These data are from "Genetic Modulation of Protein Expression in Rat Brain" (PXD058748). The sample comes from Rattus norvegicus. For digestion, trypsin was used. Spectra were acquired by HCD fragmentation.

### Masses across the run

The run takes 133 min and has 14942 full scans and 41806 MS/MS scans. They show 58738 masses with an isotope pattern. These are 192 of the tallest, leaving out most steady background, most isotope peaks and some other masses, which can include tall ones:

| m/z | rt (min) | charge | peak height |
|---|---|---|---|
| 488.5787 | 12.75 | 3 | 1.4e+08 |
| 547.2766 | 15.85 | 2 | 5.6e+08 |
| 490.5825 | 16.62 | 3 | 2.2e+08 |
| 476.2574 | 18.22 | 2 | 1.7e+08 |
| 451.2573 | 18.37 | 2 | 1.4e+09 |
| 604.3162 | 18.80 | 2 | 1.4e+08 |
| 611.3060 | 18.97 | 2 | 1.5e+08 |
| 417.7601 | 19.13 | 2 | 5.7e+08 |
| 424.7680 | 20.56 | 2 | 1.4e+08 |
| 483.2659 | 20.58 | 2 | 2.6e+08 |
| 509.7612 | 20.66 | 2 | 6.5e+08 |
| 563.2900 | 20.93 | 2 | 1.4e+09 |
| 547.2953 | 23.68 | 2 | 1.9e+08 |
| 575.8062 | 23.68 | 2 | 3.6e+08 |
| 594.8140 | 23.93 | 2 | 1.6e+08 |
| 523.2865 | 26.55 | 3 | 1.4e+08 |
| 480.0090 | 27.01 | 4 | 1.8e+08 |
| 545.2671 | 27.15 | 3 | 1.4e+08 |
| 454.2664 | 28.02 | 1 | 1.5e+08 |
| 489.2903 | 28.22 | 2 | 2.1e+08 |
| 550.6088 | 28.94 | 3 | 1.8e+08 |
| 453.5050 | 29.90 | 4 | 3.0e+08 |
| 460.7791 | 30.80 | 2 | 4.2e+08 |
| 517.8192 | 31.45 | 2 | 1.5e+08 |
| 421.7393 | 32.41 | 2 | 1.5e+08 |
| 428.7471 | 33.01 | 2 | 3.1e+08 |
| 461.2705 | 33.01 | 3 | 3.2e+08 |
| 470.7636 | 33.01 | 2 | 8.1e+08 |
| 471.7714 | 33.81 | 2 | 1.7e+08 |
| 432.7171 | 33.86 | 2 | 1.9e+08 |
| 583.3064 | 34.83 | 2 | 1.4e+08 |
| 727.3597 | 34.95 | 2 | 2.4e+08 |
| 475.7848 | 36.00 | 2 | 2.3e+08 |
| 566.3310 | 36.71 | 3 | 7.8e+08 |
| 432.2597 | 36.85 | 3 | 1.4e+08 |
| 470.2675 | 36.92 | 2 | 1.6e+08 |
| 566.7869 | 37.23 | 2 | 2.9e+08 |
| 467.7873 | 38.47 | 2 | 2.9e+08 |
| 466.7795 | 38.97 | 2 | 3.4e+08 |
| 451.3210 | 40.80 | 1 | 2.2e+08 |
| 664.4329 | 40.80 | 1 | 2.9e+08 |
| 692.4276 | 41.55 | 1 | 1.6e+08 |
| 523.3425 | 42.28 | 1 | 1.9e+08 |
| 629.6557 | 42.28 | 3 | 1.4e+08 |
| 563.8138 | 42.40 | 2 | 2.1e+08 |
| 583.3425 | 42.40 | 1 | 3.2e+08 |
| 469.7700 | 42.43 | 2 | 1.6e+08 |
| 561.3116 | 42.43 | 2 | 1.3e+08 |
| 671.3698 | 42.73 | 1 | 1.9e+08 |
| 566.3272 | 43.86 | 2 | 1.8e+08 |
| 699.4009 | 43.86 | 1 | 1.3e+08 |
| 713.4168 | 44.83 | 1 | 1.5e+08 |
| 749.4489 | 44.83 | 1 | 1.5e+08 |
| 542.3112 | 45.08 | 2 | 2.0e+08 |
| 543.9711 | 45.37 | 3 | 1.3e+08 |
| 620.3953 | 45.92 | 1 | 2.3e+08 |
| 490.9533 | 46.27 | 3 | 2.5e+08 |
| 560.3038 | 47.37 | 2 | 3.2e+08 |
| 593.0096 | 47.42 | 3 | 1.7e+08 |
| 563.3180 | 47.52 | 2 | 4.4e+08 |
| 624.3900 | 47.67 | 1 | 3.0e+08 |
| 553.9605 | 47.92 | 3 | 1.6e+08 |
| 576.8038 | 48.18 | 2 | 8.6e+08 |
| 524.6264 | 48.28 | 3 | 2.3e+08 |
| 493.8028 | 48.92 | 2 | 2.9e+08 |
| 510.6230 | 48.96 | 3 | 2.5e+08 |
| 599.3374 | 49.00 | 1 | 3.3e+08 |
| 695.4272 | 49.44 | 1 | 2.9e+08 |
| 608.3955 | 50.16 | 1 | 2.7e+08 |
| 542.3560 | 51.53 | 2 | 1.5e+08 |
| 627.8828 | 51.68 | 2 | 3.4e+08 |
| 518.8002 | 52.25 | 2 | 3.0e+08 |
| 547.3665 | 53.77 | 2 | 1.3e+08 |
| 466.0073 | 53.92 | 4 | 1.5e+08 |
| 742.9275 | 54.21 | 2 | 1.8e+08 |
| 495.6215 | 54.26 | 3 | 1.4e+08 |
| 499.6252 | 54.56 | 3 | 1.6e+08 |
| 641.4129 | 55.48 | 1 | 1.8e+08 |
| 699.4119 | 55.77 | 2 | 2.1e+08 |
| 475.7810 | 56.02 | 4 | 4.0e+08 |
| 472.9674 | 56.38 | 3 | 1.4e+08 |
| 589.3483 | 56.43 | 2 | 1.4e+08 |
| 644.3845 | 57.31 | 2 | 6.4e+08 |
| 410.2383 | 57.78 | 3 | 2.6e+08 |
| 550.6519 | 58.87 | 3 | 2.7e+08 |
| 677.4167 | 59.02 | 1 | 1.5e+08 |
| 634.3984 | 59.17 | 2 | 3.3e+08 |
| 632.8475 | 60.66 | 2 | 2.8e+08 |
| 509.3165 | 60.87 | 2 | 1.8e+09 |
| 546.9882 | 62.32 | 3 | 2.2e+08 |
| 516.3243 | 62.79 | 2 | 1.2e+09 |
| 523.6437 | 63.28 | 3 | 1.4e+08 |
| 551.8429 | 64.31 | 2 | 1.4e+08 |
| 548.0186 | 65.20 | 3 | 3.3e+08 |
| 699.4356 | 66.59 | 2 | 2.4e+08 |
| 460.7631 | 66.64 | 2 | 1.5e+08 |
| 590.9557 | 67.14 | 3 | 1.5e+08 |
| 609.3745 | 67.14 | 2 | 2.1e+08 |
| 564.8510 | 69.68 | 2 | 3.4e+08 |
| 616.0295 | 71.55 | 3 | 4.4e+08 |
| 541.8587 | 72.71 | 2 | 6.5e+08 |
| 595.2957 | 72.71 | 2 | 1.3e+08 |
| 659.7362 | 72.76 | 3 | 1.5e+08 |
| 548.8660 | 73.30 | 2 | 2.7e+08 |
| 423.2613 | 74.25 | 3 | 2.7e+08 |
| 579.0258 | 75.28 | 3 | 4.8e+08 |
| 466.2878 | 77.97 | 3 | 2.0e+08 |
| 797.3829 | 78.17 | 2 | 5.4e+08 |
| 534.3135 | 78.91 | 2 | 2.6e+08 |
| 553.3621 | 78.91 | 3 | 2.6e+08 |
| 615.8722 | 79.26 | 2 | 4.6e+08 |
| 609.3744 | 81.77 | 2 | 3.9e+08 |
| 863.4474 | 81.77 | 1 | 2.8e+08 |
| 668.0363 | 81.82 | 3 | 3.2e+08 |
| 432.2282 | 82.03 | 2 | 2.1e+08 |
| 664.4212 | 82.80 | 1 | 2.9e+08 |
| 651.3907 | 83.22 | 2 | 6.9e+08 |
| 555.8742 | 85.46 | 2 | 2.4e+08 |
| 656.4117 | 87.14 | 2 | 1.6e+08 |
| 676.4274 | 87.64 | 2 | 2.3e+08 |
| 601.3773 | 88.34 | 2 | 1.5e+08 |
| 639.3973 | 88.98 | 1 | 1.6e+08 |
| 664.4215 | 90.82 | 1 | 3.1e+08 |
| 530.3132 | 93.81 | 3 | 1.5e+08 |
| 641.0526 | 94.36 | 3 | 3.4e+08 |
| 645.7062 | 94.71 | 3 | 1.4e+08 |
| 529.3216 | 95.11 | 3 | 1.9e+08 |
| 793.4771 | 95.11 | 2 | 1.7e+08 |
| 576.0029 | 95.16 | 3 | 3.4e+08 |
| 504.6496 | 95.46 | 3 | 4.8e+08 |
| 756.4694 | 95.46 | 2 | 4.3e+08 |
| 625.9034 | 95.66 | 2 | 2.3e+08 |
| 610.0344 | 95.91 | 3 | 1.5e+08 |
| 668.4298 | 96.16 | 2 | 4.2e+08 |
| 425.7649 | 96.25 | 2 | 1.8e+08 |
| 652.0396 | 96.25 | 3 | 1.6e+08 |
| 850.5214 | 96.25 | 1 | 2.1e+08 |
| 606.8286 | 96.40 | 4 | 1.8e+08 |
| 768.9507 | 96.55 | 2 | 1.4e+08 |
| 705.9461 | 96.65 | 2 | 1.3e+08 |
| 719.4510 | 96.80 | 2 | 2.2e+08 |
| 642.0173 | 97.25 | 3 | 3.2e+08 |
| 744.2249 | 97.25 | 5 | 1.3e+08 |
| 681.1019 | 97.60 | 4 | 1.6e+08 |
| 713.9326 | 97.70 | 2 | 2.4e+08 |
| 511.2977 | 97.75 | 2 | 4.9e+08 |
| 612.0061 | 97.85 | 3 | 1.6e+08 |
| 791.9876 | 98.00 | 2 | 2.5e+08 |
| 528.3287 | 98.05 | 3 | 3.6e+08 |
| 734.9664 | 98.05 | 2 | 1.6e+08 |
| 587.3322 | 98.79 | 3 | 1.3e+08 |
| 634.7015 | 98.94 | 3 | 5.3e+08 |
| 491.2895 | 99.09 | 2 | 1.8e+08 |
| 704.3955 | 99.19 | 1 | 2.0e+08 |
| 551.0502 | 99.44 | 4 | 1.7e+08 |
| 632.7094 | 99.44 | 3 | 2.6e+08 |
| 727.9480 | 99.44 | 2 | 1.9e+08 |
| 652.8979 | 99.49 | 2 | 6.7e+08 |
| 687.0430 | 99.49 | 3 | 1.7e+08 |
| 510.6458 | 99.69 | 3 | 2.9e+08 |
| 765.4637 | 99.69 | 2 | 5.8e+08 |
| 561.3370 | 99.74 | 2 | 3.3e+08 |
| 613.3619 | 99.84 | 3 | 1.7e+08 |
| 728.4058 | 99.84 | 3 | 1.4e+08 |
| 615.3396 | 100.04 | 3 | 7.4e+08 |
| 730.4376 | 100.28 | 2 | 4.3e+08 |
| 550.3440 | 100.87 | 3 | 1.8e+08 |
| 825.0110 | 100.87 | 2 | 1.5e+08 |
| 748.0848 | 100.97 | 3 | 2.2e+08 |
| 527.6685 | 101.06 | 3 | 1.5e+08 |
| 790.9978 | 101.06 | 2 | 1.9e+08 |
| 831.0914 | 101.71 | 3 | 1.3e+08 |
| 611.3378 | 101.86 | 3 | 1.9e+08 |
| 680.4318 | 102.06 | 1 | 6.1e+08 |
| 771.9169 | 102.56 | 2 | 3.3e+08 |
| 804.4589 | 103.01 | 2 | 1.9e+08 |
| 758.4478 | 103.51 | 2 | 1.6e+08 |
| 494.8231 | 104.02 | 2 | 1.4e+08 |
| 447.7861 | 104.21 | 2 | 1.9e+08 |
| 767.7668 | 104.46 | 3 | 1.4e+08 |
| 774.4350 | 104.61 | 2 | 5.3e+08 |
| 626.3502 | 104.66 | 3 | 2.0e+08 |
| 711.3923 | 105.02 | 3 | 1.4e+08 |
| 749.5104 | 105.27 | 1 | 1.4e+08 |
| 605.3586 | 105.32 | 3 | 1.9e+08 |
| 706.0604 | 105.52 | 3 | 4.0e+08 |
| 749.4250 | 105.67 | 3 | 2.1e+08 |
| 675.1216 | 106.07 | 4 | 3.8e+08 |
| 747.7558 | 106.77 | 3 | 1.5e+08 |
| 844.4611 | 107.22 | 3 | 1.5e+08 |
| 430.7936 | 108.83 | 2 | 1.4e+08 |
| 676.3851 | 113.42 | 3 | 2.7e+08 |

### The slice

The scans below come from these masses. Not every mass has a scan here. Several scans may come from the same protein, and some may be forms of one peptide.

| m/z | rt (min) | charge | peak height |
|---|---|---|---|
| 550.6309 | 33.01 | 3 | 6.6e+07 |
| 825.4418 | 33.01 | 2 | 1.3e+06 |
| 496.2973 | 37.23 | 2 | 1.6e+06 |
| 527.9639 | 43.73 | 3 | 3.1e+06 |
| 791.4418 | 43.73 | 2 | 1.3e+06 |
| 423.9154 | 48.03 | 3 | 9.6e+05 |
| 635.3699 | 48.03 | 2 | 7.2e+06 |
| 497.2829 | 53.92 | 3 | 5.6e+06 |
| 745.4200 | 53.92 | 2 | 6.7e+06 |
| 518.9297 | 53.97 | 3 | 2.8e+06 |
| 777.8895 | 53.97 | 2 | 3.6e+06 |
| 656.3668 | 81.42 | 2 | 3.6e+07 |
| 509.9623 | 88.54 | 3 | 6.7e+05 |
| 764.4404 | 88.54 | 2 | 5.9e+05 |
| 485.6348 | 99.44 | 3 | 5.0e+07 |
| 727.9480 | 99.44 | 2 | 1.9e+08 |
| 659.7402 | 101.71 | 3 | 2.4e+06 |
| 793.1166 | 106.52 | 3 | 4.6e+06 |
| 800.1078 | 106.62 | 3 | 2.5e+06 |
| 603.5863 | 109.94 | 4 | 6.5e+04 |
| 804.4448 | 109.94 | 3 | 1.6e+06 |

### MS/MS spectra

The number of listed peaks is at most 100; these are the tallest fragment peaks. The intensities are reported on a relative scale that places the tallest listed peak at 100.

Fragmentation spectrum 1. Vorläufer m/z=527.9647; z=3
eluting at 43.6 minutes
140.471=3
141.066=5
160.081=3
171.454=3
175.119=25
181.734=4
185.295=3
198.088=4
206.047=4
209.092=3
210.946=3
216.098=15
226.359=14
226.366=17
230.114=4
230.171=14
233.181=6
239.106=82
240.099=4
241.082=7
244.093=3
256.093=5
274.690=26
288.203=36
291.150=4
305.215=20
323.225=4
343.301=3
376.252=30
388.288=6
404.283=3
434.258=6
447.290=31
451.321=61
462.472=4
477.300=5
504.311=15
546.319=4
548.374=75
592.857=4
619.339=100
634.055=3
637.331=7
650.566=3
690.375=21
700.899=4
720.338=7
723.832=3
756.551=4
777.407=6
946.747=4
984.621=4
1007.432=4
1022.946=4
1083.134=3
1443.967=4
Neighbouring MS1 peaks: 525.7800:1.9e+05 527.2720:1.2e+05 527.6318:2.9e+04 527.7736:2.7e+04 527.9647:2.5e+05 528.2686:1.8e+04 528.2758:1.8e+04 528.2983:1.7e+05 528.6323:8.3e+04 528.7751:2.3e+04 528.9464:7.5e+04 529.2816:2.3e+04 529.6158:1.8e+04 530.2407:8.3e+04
Identified fragments: 198.088 SQ-H2O internal | 216.098 SQ internal | 244.093 AGD internal | 274.690 y2++ | 305.215 tag ion | 376.252 b1+ | 447.290 b2+ | 451.321 y1+ | 504.311 b3+ | 548.374 y2+ | 619.339 b4+ | 690.375 b5+ | 777.407 b6+
Top hit: [TMTpro]-AAGDASQEPK[TMTpro] (probable)

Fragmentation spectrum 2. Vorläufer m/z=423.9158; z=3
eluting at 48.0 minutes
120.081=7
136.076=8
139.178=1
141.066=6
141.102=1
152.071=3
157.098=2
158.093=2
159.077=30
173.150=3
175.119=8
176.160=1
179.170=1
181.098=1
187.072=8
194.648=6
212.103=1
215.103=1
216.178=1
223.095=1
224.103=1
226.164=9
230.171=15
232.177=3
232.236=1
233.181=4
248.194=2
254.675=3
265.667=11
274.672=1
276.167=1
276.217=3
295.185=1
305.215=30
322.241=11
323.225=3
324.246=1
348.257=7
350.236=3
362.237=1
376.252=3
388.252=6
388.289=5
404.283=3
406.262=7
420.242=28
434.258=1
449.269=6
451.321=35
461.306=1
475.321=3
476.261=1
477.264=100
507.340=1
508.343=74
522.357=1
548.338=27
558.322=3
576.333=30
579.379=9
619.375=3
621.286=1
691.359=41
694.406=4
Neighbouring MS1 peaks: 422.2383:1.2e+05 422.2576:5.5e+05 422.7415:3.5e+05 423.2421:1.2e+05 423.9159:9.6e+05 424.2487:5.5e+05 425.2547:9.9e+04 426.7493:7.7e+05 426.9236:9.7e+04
Identified fragments: none
Top hit: not identified

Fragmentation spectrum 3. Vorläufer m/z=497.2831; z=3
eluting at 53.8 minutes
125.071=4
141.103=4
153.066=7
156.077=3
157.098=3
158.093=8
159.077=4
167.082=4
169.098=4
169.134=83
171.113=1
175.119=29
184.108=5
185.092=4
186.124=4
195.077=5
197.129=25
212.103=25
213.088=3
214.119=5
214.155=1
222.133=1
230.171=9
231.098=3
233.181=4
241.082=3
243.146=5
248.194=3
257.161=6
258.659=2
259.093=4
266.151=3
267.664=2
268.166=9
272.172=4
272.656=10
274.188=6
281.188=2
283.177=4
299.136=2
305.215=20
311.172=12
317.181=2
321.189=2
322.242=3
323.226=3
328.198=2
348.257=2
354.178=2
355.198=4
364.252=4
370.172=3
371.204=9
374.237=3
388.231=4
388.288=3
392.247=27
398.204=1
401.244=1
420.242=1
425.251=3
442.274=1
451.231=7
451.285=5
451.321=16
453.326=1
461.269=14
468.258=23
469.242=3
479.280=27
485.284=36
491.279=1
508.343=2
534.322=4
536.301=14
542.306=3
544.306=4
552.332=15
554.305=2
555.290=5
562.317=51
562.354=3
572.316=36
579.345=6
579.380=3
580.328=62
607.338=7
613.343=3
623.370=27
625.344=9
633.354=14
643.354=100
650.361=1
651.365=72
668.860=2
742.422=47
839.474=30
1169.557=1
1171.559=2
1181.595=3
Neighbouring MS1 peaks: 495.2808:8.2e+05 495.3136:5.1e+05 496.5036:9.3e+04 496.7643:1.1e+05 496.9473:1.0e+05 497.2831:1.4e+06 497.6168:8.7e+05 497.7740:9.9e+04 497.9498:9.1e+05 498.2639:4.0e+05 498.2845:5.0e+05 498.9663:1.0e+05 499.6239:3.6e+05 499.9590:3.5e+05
Identified fragments: 141.103 AP-CO internal | 157.098 SP-CO internal | 158.093 y1-NH3+ | 159.077 AS internal | 167.082 SP-H2O internal | 169.098 AP internal | 169.134 PV-CO internal | 171.113 VA internal | 175.119 y1+ | 184.108 PN-CO internal | 185.092 SP internal | 186.124 NV-CO internal | 197.129 PV internal | 212.103 PN internal | 214.119 NV internal | 243.146 y4++ | 257.161 y2-NH3+ | 268.166 APV internal | 274.188 y2+ | 299.136 SPN internal | 305.215 tag ion | 311.172 PNV internal | 355.198 PVAS internal | 364.252 a1+ | 370.172 ASPN internal | 371.204 y3-NH3+ | 388.231 y3+ | 392.247 b1+ | 398.204 SPNV internal | 420.242 y8++ | 451.285 a2+ | 461.269 b2-H2O+ | 468.258 y4-NH3+ | 479.280 b2+ | 485.284 y4+ | 491.279 precursor-H2O+++ | 552.332 a3+ | 554.305 y5-H2O+ | 555.290 y5-NH3+ | 562.317 b3-H2O+ | 572.316 y5+ | 580.328 b3+ | 623.370 a4+ | 625.344 y6-H2O+ | 633.354 b4-H2O+ | 643.354 y6+ | 651.365 b4+ | 742.422 y7+ | 839.474 y8+
Top hit: [TMTpro]-SSTAPVASPNVR (confident)

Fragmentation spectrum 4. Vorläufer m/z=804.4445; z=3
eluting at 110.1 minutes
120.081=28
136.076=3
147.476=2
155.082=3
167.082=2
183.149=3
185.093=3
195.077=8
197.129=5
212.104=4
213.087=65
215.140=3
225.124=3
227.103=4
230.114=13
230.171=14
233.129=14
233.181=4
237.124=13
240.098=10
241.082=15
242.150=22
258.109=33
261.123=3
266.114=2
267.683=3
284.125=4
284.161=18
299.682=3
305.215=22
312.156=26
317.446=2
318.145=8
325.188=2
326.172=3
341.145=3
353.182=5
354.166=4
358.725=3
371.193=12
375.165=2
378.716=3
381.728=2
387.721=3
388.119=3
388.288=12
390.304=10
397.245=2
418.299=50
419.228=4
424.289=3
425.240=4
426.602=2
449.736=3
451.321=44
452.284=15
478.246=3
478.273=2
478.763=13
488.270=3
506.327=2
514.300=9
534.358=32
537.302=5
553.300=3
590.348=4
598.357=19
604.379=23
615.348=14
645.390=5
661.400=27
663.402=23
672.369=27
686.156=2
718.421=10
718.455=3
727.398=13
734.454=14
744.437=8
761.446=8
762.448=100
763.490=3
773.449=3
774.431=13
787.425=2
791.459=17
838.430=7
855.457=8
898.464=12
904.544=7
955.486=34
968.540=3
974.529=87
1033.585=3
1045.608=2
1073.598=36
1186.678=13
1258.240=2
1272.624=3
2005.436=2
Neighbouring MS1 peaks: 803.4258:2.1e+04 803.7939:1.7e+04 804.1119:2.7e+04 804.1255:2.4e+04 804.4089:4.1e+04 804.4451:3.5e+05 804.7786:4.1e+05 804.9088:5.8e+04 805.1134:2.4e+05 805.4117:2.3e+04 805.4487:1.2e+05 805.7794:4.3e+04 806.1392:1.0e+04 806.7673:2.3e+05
Identified fragments: 267.683 y2-CH4SO++ | 299.682 y2++ | 305.215 tag ion | 312.156 PDV internal | 353.182 IQE-H2O internal | 371.193 IQE internal | 390.304 a1+ | 418.299 b1+ | 419.228 y4-H2O++ | 425.240 PDVI internal | 451.321 y1+ | 534.358 y2-CH4SO+ | 553.300 PDVIQ internal | 598.357 y2+ | 604.379 b2+ | 661.400 b3+ | 663.402 y3-CH4SO+ | 727.398 y3+ | 734.454 a4+ | 744.437 b4-H2O+ | 762.448 b4+ | 791.459 y4-CH4SO+ | 838.430 y4-NH3+ | 855.457 y4+ | 904.544 y5-CH4SO+ | 968.540 y5+ | 974.529 b6+ | 1033.585 y6-CH4SO+ | 1045.608 a7+ | 1073.598 b7+ | 1186.678 b8+
Top hit: [TMTpro]-LWGTPDVIQEIQEM[Oxidation]K[TMTpro] (confident)

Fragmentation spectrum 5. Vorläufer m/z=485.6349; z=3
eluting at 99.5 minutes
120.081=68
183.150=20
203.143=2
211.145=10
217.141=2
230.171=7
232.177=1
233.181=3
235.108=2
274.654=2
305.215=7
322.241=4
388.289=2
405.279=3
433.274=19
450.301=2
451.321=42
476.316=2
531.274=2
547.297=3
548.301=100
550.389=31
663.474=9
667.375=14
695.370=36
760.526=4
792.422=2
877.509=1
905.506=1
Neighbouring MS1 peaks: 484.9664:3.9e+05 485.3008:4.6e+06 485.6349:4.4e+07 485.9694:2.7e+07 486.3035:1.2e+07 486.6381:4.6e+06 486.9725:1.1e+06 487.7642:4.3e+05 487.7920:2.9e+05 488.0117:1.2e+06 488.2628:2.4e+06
Identified fragments: 120.081 F immonium | 183.150 PL-CO internal | 211.145 PL internal | 305.215 tag ion | 405.279 a1+ | 433.274 b1+ | 451.321 y1+ | 531.274 b2-NH3+ | 548.301 b2+ | 550.389 y2+ | 663.474 y3+ | 667.375 a3+ | 695.370 b3+ | 760.526 y4+ | 792.422 b4+ | 877.509 a5+ | 905.506 b5+
Top hit: [TMTpro]-QDFPLVK[TMTpro] (confident)

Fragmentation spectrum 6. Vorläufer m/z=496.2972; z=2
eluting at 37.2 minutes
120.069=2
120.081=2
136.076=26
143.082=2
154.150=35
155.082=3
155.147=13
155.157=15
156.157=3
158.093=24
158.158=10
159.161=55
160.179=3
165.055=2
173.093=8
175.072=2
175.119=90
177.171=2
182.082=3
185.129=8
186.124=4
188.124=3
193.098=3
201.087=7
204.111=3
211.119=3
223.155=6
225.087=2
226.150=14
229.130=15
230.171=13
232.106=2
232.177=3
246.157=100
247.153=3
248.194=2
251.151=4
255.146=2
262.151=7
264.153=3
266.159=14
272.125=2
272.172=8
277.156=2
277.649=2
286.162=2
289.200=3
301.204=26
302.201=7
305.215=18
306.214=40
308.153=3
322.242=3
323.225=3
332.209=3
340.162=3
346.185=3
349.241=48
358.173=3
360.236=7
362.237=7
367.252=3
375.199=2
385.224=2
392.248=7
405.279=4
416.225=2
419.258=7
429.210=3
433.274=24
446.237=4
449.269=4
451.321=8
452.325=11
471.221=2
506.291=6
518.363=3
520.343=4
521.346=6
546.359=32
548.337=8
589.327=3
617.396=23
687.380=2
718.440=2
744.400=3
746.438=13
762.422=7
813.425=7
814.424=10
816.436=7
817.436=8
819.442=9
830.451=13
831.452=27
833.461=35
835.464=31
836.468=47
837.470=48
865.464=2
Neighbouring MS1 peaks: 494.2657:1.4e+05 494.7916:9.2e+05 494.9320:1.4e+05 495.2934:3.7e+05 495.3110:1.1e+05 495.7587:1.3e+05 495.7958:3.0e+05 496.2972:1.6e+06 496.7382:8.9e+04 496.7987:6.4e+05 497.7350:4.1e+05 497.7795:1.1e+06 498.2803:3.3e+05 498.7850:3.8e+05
Identified fragments: 158.093 y1-NH3+ | 175.119 y1+ | 229.130 y2-NH3+ | 246.157 y2+ | 272.125 AEA internal | 305.215 tag ion | 358.173 y3-NH3+ | 362.237 b1+ | 375.199 y3+ | 405.279 a2+ | 429.210 y4-NH3+ | 433.274 b2+ | 446.237 y4+ | 518.363 a3+ | 546.359 b3+ | 617.396 b4+ | 718.440 a5+ | 746.438 b5+
Top hit: [TMTpro]-GALAEAR (likely)

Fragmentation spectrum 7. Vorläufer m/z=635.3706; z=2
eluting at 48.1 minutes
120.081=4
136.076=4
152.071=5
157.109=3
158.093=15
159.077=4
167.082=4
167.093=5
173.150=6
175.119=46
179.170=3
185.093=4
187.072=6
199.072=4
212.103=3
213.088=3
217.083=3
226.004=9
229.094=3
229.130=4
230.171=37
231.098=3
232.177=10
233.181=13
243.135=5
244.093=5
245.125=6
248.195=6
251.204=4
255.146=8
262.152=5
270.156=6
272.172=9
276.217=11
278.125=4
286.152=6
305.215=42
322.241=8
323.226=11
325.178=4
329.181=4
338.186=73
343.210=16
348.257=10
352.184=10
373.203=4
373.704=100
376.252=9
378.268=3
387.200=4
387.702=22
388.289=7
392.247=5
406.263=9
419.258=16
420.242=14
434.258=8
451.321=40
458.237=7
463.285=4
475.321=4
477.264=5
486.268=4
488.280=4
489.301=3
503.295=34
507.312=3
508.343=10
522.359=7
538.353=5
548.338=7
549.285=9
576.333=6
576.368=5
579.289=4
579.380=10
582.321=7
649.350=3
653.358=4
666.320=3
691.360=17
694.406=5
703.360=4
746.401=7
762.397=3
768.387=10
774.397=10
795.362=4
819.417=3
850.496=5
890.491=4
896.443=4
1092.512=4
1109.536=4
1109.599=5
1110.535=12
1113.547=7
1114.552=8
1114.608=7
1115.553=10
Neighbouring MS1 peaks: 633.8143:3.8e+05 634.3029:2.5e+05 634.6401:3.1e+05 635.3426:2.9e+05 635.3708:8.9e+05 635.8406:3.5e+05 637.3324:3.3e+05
Identified fragments: 305.215 tag ion | 392.247 b1+ | 451.321 y1+ | 489.301 b2+ | 508.343 y2+ | 548.338 a3+ | 576.333 b3+ | 579.380 y3+ | 691.360 b4+ | 694.406 y4+ | 762.397 b5+ | 819.417 b6+
Top hit: [TMTpro]-SPSDAGK[TMTpro] (likely)

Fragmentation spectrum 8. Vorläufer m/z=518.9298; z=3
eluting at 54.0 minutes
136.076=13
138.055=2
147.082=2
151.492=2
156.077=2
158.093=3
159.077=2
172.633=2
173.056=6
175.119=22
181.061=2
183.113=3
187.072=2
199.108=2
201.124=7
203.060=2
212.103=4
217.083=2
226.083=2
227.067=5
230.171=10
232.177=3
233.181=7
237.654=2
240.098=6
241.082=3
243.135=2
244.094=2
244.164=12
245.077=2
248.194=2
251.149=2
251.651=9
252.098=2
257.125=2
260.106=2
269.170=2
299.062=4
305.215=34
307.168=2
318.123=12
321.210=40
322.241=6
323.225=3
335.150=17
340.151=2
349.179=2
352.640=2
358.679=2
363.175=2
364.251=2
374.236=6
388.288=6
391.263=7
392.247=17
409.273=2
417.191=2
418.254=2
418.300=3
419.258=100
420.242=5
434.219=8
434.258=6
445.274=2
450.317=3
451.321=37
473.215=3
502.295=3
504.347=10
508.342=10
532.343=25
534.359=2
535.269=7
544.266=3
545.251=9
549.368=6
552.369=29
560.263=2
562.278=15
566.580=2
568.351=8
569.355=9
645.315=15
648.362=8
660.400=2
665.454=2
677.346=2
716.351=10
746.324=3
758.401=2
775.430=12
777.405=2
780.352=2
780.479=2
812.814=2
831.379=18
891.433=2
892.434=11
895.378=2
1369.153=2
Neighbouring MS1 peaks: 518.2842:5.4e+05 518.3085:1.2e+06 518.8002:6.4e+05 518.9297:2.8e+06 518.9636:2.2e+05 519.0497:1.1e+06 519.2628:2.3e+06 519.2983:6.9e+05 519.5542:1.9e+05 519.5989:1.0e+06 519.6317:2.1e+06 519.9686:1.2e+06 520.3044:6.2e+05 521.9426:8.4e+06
Identified fragments: 158.093 y1-NH3+ | 175.119 y1+ | 305.215 tag ion | 318.123 y2-NH3+ | 335.150 y2+ | 391.263 a1+ | 417.191 y3-NH3+ | 419.258 b1+ | 434.219 y3+ | 504.347 a2+ | 532.343 b2+ | 544.266 y4-H2O+ | 545.251 y4-NH3+ | 562.278 y4+ | 645.315 y5-CH4SO+ | 660.400 b3+ | 716.351 y6-CH4SO+ | 758.401 b4-NH3+ | 775.430 b4+ | 780.352 y6+ | 831.379 y7-CH4SO+ | 895.378 y7+
Top hit: [TMTpro]-NLQDAM[Oxidation]QVC[Carbamidomethyl]R (confident)

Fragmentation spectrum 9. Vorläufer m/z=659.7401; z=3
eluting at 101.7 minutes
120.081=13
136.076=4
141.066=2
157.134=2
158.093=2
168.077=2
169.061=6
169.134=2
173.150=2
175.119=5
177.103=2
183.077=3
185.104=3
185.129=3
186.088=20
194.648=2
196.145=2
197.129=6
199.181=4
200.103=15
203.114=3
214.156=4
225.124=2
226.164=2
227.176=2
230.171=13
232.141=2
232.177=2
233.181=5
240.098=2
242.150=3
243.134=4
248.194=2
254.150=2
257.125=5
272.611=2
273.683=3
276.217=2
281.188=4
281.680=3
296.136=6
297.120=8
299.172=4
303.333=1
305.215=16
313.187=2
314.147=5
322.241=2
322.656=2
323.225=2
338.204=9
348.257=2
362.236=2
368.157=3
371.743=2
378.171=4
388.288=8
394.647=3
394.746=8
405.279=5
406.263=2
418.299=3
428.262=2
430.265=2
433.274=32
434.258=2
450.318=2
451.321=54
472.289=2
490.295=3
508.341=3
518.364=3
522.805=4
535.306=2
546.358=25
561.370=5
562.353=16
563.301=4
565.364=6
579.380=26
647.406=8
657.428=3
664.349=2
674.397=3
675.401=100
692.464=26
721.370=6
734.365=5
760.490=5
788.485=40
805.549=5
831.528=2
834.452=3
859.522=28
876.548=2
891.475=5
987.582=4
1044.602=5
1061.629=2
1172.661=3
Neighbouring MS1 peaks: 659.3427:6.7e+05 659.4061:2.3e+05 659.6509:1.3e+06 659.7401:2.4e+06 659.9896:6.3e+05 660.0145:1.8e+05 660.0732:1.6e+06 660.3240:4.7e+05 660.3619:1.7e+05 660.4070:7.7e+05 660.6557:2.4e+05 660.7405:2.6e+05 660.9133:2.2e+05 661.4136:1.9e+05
Identified fragments: 157.134 IA-CO internal | 158.093 QG-CO internal | 185.129 IA internal | 186.088 QG internal | 199.181 IL-CO internal | 200.103 AQ internal | 214.156 QI-CO internal | 225.124 LE-H2O internal | 226.164 y1++ | 227.176 IL internal | 242.150 QI internal | 243.134 LE internal | 257.125 AQG internal | 281.680 y2-NH3++ | 299.172 GQI internal | 305.215 tag ion | 313.187 IAQ internal | 314.147 QGQ internal | 405.279 a1+ | 433.274 b1+ | 451.321 y1+ | 518.364 a2+ | 546.358 b2+ | 561.370 y2-H2O+ | 562.353 y2-NH3+ | 579.380 y2+ | 647.406 a3+ | 675.401 b3+ | 692.464 y3+ | 760.490 a4+ | 788.485 b4+ | 805.549 y4+ | 831.528 a5+ | 859.522 b5+ | 987.582 b6+ | 1044.602 b7+ | 1172.661 b8+
Top hit: [TMTpro]-QLEIAQGQILQK[TMTpro] (confident)

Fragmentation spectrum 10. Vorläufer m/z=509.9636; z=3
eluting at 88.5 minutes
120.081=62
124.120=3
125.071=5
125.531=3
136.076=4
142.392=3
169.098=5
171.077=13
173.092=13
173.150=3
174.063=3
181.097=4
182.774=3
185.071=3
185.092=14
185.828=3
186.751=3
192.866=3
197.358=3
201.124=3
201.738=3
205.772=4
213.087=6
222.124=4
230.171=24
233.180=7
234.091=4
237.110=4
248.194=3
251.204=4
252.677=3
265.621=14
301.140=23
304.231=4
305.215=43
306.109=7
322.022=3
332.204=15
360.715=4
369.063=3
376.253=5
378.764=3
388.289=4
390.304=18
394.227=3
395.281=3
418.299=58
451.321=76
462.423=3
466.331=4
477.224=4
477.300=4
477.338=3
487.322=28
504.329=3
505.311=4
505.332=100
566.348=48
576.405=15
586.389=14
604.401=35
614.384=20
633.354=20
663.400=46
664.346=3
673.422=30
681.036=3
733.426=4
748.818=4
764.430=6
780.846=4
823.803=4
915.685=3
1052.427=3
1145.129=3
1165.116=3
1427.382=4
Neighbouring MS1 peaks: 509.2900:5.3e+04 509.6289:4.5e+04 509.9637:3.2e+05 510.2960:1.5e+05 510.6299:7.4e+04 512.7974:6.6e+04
Identified fragments: 185.092 PD-CO internal | 213.087 PD internal | 305.215 tag ion | 332.204 y3++ | 390.304 a1+ | 418.299 b1+ | 451.321 y1+ | 477.338 a2+ | 487.322 b2-H2O+ | 505.332 b2+ | 566.348 y2+ | 576.405 a3+ | 586.389 b3-H2O+ | 604.401 b3+ | 663.400 y3+ | 764.430 b4+
Top hit: [TMTpro]-LSVC[Carbamidomethyl]TPDK[TMTpro] (confident)

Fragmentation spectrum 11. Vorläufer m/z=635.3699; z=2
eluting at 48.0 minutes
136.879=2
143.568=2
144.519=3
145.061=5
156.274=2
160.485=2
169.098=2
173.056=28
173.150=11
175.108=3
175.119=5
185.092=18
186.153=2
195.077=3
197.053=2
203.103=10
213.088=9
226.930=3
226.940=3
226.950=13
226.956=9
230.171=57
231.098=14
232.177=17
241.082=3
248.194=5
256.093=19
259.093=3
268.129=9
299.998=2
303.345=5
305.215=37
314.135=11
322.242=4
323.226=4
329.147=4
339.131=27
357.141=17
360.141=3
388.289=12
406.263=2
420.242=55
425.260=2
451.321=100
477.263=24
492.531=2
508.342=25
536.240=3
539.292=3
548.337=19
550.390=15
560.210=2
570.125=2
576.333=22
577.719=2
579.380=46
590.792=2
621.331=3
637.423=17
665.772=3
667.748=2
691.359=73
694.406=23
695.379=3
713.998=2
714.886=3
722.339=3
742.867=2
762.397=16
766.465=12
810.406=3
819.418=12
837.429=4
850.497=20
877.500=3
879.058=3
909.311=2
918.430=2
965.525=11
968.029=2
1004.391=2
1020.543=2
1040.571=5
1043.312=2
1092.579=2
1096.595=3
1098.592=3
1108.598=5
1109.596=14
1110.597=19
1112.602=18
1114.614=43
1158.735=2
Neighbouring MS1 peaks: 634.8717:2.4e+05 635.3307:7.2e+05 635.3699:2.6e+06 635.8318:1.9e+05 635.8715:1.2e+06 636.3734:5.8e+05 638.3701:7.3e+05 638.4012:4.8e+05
Identified fragments: none
Top hit: unknown

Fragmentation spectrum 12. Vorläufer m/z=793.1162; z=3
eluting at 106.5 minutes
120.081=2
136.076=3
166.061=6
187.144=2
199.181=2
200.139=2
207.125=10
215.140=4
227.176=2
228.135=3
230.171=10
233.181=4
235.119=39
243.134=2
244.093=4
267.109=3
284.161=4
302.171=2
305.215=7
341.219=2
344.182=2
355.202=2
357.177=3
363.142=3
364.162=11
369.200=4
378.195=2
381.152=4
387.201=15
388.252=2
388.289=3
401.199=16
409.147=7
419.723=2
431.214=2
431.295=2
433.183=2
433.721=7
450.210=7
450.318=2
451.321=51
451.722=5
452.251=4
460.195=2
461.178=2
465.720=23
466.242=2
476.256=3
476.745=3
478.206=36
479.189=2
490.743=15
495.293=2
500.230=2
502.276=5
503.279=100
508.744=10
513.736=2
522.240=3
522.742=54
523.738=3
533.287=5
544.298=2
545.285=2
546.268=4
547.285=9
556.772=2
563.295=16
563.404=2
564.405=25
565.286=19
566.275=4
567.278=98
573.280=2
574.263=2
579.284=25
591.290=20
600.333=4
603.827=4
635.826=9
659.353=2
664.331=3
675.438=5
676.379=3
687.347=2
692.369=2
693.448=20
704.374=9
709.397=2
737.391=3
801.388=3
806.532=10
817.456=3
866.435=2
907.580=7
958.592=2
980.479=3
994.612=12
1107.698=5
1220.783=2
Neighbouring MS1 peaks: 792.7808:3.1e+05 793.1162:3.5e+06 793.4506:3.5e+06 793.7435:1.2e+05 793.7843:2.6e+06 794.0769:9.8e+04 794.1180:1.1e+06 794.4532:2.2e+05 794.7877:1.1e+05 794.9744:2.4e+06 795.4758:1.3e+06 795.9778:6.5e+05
Identified fragments: 187.144 TL-CO internal | 199.181 IL-CO internal | 200.139 NI-CO internal | 207.125 PH-CO internal | 215.140 TL internal | 227.176 IL internal | 228.135 NI internal | 235.119 PH internal | 243.134 LE internal | 244.093 EN internal | 267.109 HE internal | 284.161 LST-H2O internal | 302.171 LST internal | 305.215 tag ion | 341.219 NIL internal | 344.182 TLE internal | 357.177 ENI internal | 363.142 HEN-H2O internal | 364.162 PHE internal | 381.152 HEN internal | 401.199 b4++ | 431.214 STLE internal | 451.321 y1+ | 452.251 b1+ | 465.720 b5++ | 478.206 PHEN internal | 479.189 DPHE internal | 503.279 b2-CH4SO+ | 513.736 b6-H2O++ | 522.742 b6++ | 564.405 y2+ | 567.278 b2+ | 579.284 b7++ | 591.290 PHENI internal | 600.333 b3-CH4SO+ | 635.826 b8++ | 664.331 b3+ | 675.438 y3-H2O+ | 692.369 b9++ | 693.448 y3+ | 704.374 PHENIL internal | 737.391 b4-CH4SO+ | 801.388 b4+ | 806.532 y4+ | 866.435 b5-CH4SO+ | 907.580 y5+ | 980.479 b6-CH4SO+ | 994.612 y6+ | 1107.698 y7+ | 1220.783 y8+
Top hit: [TMTpro]-M[Oxidation]DPHENILLSTLEIK[TMTpro] (confident)

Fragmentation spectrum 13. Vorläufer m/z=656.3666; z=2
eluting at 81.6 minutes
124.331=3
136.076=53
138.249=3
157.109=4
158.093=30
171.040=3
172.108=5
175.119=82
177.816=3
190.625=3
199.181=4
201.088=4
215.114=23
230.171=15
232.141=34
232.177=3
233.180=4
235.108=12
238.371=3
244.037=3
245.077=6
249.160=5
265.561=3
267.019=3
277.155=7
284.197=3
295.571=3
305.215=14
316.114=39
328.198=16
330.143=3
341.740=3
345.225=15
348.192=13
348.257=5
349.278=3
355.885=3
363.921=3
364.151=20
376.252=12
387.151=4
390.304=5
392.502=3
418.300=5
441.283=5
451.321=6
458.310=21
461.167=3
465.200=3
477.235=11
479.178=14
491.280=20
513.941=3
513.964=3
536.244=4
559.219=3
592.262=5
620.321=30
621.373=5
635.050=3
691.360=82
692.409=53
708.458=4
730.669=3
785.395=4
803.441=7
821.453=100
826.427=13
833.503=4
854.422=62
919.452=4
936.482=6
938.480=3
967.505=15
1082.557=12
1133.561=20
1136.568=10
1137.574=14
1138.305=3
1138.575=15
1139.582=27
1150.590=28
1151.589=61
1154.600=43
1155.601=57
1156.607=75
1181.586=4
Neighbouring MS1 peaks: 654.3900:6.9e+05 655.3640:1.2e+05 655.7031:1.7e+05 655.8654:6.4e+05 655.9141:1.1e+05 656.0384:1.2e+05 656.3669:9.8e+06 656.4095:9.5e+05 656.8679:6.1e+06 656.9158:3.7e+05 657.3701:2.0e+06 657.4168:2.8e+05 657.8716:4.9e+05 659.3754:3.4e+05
Identified fragments: 136.076 Y immonium | 157.109 y1-H2O+ | 158.093 y1-NH3+ | 175.119 y1+ | 201.088 EA internal | 215.114 y2-NH3+ | 232.141 y2+ | 235.108 AY internal | 245.077 DE internal | 249.160 YL-CO internal | 277.155 YL internal | 284.197 LIG internal | 305.215 tag ion | 316.114 DEA internal | 328.198 y3-NH3+ | 345.225 y3+ | 348.192 AYL internal | 348.257 a1+ | 364.151 EAY internal | 376.252 b1+ | 441.283 y4-NH3+ | 458.310 y4+ | 477.235 EAYL internal | 479.178 DEAY internal | 491.280 b2+ | 620.321 b3+ | 621.373 y5+ | 691.360 b4+ | 692.409 y6+ | 803.441 y7-H2O+ | 821.453 y7+ | 826.427 a5+ | 854.422 b5+ | 919.452 y8-NH3+ | 936.482 y8+ | 967.505 b6+
Top hit: [TMTpro]-ADEAYLIGR (confident)

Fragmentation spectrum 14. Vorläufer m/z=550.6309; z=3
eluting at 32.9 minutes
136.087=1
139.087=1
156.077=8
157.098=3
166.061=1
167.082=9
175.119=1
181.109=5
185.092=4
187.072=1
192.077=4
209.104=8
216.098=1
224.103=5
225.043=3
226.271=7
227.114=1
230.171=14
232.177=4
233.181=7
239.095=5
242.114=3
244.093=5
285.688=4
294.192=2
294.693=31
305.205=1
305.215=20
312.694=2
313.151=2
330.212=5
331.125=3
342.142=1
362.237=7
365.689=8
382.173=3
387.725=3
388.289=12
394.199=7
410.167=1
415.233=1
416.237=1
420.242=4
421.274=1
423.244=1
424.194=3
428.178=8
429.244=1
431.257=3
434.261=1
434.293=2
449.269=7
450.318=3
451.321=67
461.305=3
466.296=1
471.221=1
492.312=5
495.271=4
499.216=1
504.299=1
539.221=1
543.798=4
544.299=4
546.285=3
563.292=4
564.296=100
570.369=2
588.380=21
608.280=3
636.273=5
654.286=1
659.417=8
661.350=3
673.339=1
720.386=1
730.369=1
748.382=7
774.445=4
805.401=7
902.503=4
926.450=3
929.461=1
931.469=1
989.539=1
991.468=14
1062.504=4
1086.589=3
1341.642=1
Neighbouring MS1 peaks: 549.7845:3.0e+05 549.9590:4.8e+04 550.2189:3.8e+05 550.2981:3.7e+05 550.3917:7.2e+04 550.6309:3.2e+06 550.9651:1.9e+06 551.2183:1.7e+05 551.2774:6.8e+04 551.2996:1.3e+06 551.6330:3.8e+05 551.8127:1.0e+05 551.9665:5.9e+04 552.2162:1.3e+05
Identified fragments: 157.098 PS-CO internal | 167.082 PS-H2O internal | 181.109 AH-CO internal | 185.092 PS internal | 187.072 AD internal | 209.104 AH internal | 216.098 SGA internal | 224.103 PSG-H2O internal | 242.114 PSG internal | 244.093 GAD internal | 294.693 y2++ | 305.215 tag ion | 313.151 PSGA internal | 330.212 y3++ | 331.125 SGAD internal | 362.237 b1+ | 387.725 y4++ | 421.274 a2+ | 423.244 y5++ | 428.178 PSGAD internal | 431.257 b2-H2O+ | 434.293 y1-NH3+ | 449.269 b2+ | 451.321 y1+ | 495.271 y7++ | 499.216 PSGADA internal | 543.798 y8++ | 544.299 y8++ iso1 | 546.285 b3-H2O+ | 564.296 b3+ | 570.369 y2-H2O+ | 588.380 y2+ | 659.417 y3+ | 661.350 b4+ | 720.386 a5+ | 730.369 b5-H2O+ | 748.382 b5+ | 774.445 y4+ | 805.401 b6+ | 902.503 y6+ | 989.539 y7+ | 991.468 b8+ | 1062.504 b9+ | 1086.589 y8+
Top hit: [TMTpro]-GSDPSGADAHK[TMTpro] (confident)

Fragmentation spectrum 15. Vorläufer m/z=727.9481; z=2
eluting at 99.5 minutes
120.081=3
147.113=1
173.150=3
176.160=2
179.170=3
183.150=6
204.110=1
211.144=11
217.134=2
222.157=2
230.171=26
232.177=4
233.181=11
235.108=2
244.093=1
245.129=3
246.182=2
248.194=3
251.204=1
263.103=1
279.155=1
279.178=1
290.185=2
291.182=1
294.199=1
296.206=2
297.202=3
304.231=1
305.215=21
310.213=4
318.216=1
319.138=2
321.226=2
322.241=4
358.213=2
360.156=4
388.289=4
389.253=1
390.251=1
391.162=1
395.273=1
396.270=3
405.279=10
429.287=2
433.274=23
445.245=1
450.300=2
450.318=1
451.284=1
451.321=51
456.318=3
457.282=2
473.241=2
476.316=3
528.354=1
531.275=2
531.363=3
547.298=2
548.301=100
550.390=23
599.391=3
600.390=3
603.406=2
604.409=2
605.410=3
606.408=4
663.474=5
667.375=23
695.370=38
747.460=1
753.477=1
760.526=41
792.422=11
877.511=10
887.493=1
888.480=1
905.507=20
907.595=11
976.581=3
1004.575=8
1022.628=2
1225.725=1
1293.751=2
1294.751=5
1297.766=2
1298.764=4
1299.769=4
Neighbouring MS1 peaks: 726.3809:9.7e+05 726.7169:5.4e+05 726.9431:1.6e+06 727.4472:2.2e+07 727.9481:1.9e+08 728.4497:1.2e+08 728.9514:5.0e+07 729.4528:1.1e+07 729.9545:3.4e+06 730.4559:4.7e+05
The same neutral mass as scan 5, in a different charge state and at about the same time. Recurring here: that scan's b2+, b3+, b4+, b5+, y1+, y2+, y3+ and y4+.
Identified fragments: 120.081 F immonium | 183.150 PL-CO internal | 211.144 PL internal | 217.134 FP-CO internal | 235.108 DF-CO internal | 245.129 FP internal | 263.103 DF internal | 305.215 tag ion | 310.213 PLV internal | 358.213 FPL internal | 360.156 DFP internal | 405.279 a1+ | 433.274 b1+ | 451.321 y1+ | 457.282 FPLV internal | 473.241 DFPL internal | 531.275 b2-NH3+ | 548.301 b2+ | 550.390 y2+ | 663.474 y3+ | 667.375 a3+ | 695.370 b3+ | 760.526 y4+ | 792.422 b4+ | 877.511 a5+ | 887.493 b5-H2O+ | 888.480 b5-NH3+ | 905.507 b5+ | 907.595 y5+ | 976.581 a6+ | 1004.575 b6+ | 1022.628 y6+
Top hit: [TMTpro]-QDFPLVK[TMTpro] (confident)

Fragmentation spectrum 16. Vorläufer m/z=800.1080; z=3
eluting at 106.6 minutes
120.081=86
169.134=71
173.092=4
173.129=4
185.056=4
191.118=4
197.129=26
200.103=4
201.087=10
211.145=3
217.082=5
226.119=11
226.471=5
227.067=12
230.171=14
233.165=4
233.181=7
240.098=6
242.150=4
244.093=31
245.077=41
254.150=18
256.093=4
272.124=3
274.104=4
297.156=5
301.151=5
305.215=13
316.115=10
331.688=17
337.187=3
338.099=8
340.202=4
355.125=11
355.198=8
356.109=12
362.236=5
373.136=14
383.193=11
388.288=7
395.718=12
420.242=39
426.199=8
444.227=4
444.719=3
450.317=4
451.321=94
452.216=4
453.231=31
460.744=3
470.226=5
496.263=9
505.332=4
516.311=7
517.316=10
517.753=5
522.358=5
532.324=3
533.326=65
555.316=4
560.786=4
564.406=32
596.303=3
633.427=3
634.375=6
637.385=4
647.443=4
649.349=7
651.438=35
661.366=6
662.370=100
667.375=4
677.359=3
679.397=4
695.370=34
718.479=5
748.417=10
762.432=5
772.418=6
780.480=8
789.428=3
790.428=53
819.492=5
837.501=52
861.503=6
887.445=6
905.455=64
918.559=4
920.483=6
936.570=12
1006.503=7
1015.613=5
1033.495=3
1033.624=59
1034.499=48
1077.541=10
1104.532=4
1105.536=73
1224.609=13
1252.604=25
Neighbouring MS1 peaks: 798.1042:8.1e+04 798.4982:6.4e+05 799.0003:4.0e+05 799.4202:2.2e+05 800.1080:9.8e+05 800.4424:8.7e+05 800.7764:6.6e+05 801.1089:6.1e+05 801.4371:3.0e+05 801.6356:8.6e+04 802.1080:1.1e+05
Identified fragments: 120.081 F immonium | 169.134 PV-CO internal | 173.092 EA-CO internal | 197.129 PV internal | 201.087 EA internal | 211.145 IP internal | 217.082 ES internal | 227.067 DE-H2O internal | 244.093 QD internal | 245.077 DE internal | 254.150 PVG internal | 256.093 GES-H2O internal | 274.104 GES internal | 305.215 tag ion | 316.115 DEA internal | 355.125 EQD-H2O internal | 373.136 EQD internal | 383.193 PVGE internal | 420.242 b1+ | 451.321 y1+ | 470.226 PVGES internal | 505.332 a2+ | 517.316 y7++ | 533.326 b2+ | 564.406 y2+ | 633.427 y3-H2O+ | 634.375 a3+ | 651.438 y3+ | 662.370 b3+ | 762.432 a4+ | 772.418 b4-H2O+ | 780.480 y4+ | 790.428 b4+ | 819.492 y5-H2O+ | 837.501 y5+ | 887.445 b5-H2O+ | 905.455 b5+ | 918.559 y6-H2O+ | 936.570 y6+ | 1006.503 a6+ | 1015.613 y7-H2O+ | 1033.624 y7+ | 1034.499 b6+ | 1077.541 a7+ | 1105.536 b7+ | 1224.609 a8+ | 1252.604 b8+
Top hit: [TMTpro]-DLEQDEAFIPVGESLK[TMTpro] (confident)

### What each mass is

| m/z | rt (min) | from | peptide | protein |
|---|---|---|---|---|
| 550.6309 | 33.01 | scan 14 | [TMTpro]-GSDPSGADAHK[TMTpro] | Epb41l2 |
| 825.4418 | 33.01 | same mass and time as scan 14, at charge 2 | [TMTpro]-GSDPSGADAHK[TMTpro] | Epb41l2 |
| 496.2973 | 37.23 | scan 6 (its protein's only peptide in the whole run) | [TMTpro]-GALAEAR (uncertain) | Vcl, if the peptide is right (rests on one peptide) |
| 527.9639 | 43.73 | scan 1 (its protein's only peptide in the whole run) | [TMTpro]-AAGDASQEPK[TMTpro] | Hmgn5 (rests on one peptide) |
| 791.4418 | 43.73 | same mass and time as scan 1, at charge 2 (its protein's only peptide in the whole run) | [TMTpro]-AAGDASQEPK[TMTpro] | Hmgn5 (rests on one peptide) |
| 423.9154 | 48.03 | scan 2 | unlabelled | - |
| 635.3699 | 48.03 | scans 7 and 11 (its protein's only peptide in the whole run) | [TMTpro]-SPSDAGK[TMTpro] (uncertain) | Nav3, if the peptide is right (rests on one peptide) |
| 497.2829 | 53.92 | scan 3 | [TMTpro]-SSTAPVASPNVR | Pc |
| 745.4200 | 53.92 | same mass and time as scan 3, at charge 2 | [TMTpro]-SSTAPVASPNVR | Pc |
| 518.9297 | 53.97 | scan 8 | [TMTpro]-NLQDAM[Oxidation]QVC[Carbamidomethyl]R | Cct3 |
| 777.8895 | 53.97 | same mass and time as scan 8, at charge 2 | [TMTpro]-NLQDAM[Oxidation]QVC[Carbamidomethyl]R | Cct3 |
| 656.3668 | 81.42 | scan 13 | [TMTpro]-ADEAYLIGR | Pc |
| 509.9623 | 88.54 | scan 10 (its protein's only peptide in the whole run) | [TMTpro]-LSVC[Carbamidomethyl]TPDK[TMTpro] | Dis3l2 (rests on one peptide) |
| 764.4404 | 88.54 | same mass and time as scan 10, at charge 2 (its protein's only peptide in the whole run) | [TMTpro]-LSVC[Carbamidomethyl]TPDK[TMTpro] | Dis3l2 (rests on one peptide) |
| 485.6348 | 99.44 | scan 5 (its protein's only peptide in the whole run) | [TMTpro]-QDFPLVK[TMTpro] | Atp6v1e1 (rests on one peptide) |
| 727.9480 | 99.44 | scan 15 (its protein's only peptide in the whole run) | [TMTpro]-QDFPLVK[TMTpro] | Atp6v1e1 (rests on one peptide) |
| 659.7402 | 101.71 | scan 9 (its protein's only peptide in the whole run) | [TMTpro]-QLEIAQGQILQK[TMTpro] | Maco1 (rests on one peptide) |
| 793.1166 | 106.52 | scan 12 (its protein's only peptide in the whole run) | [TMTpro]-M[Oxidation]DPHENILLSTLEIK[TMTpro] | Gabrb2 (rests on one peptide) |
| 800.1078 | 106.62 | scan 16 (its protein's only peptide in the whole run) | [TMTpro]-DLEQDEAFIPVGESLK[TMTpro] | Bmpr1a (rests on one peptide) |
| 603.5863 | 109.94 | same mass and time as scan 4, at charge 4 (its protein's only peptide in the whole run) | [TMTpro]-LWGTPDVIQEIQEM[Oxidation]K[TMTpro] | Slc2a3 (rests on one peptide) |
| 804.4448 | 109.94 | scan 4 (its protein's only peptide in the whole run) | [TMTpro]-LWGTPDVIQEIQEM[Oxidation]K[TMTpro] | Slc2a3 (rests on one peptide) |

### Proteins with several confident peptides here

- Scans 3 and 13: 2 peptides of Pyruvate carboxylase, mitochondrial (Pc, P52873). These scans cover residues 19-30 and 80-88 of its 1178 residues.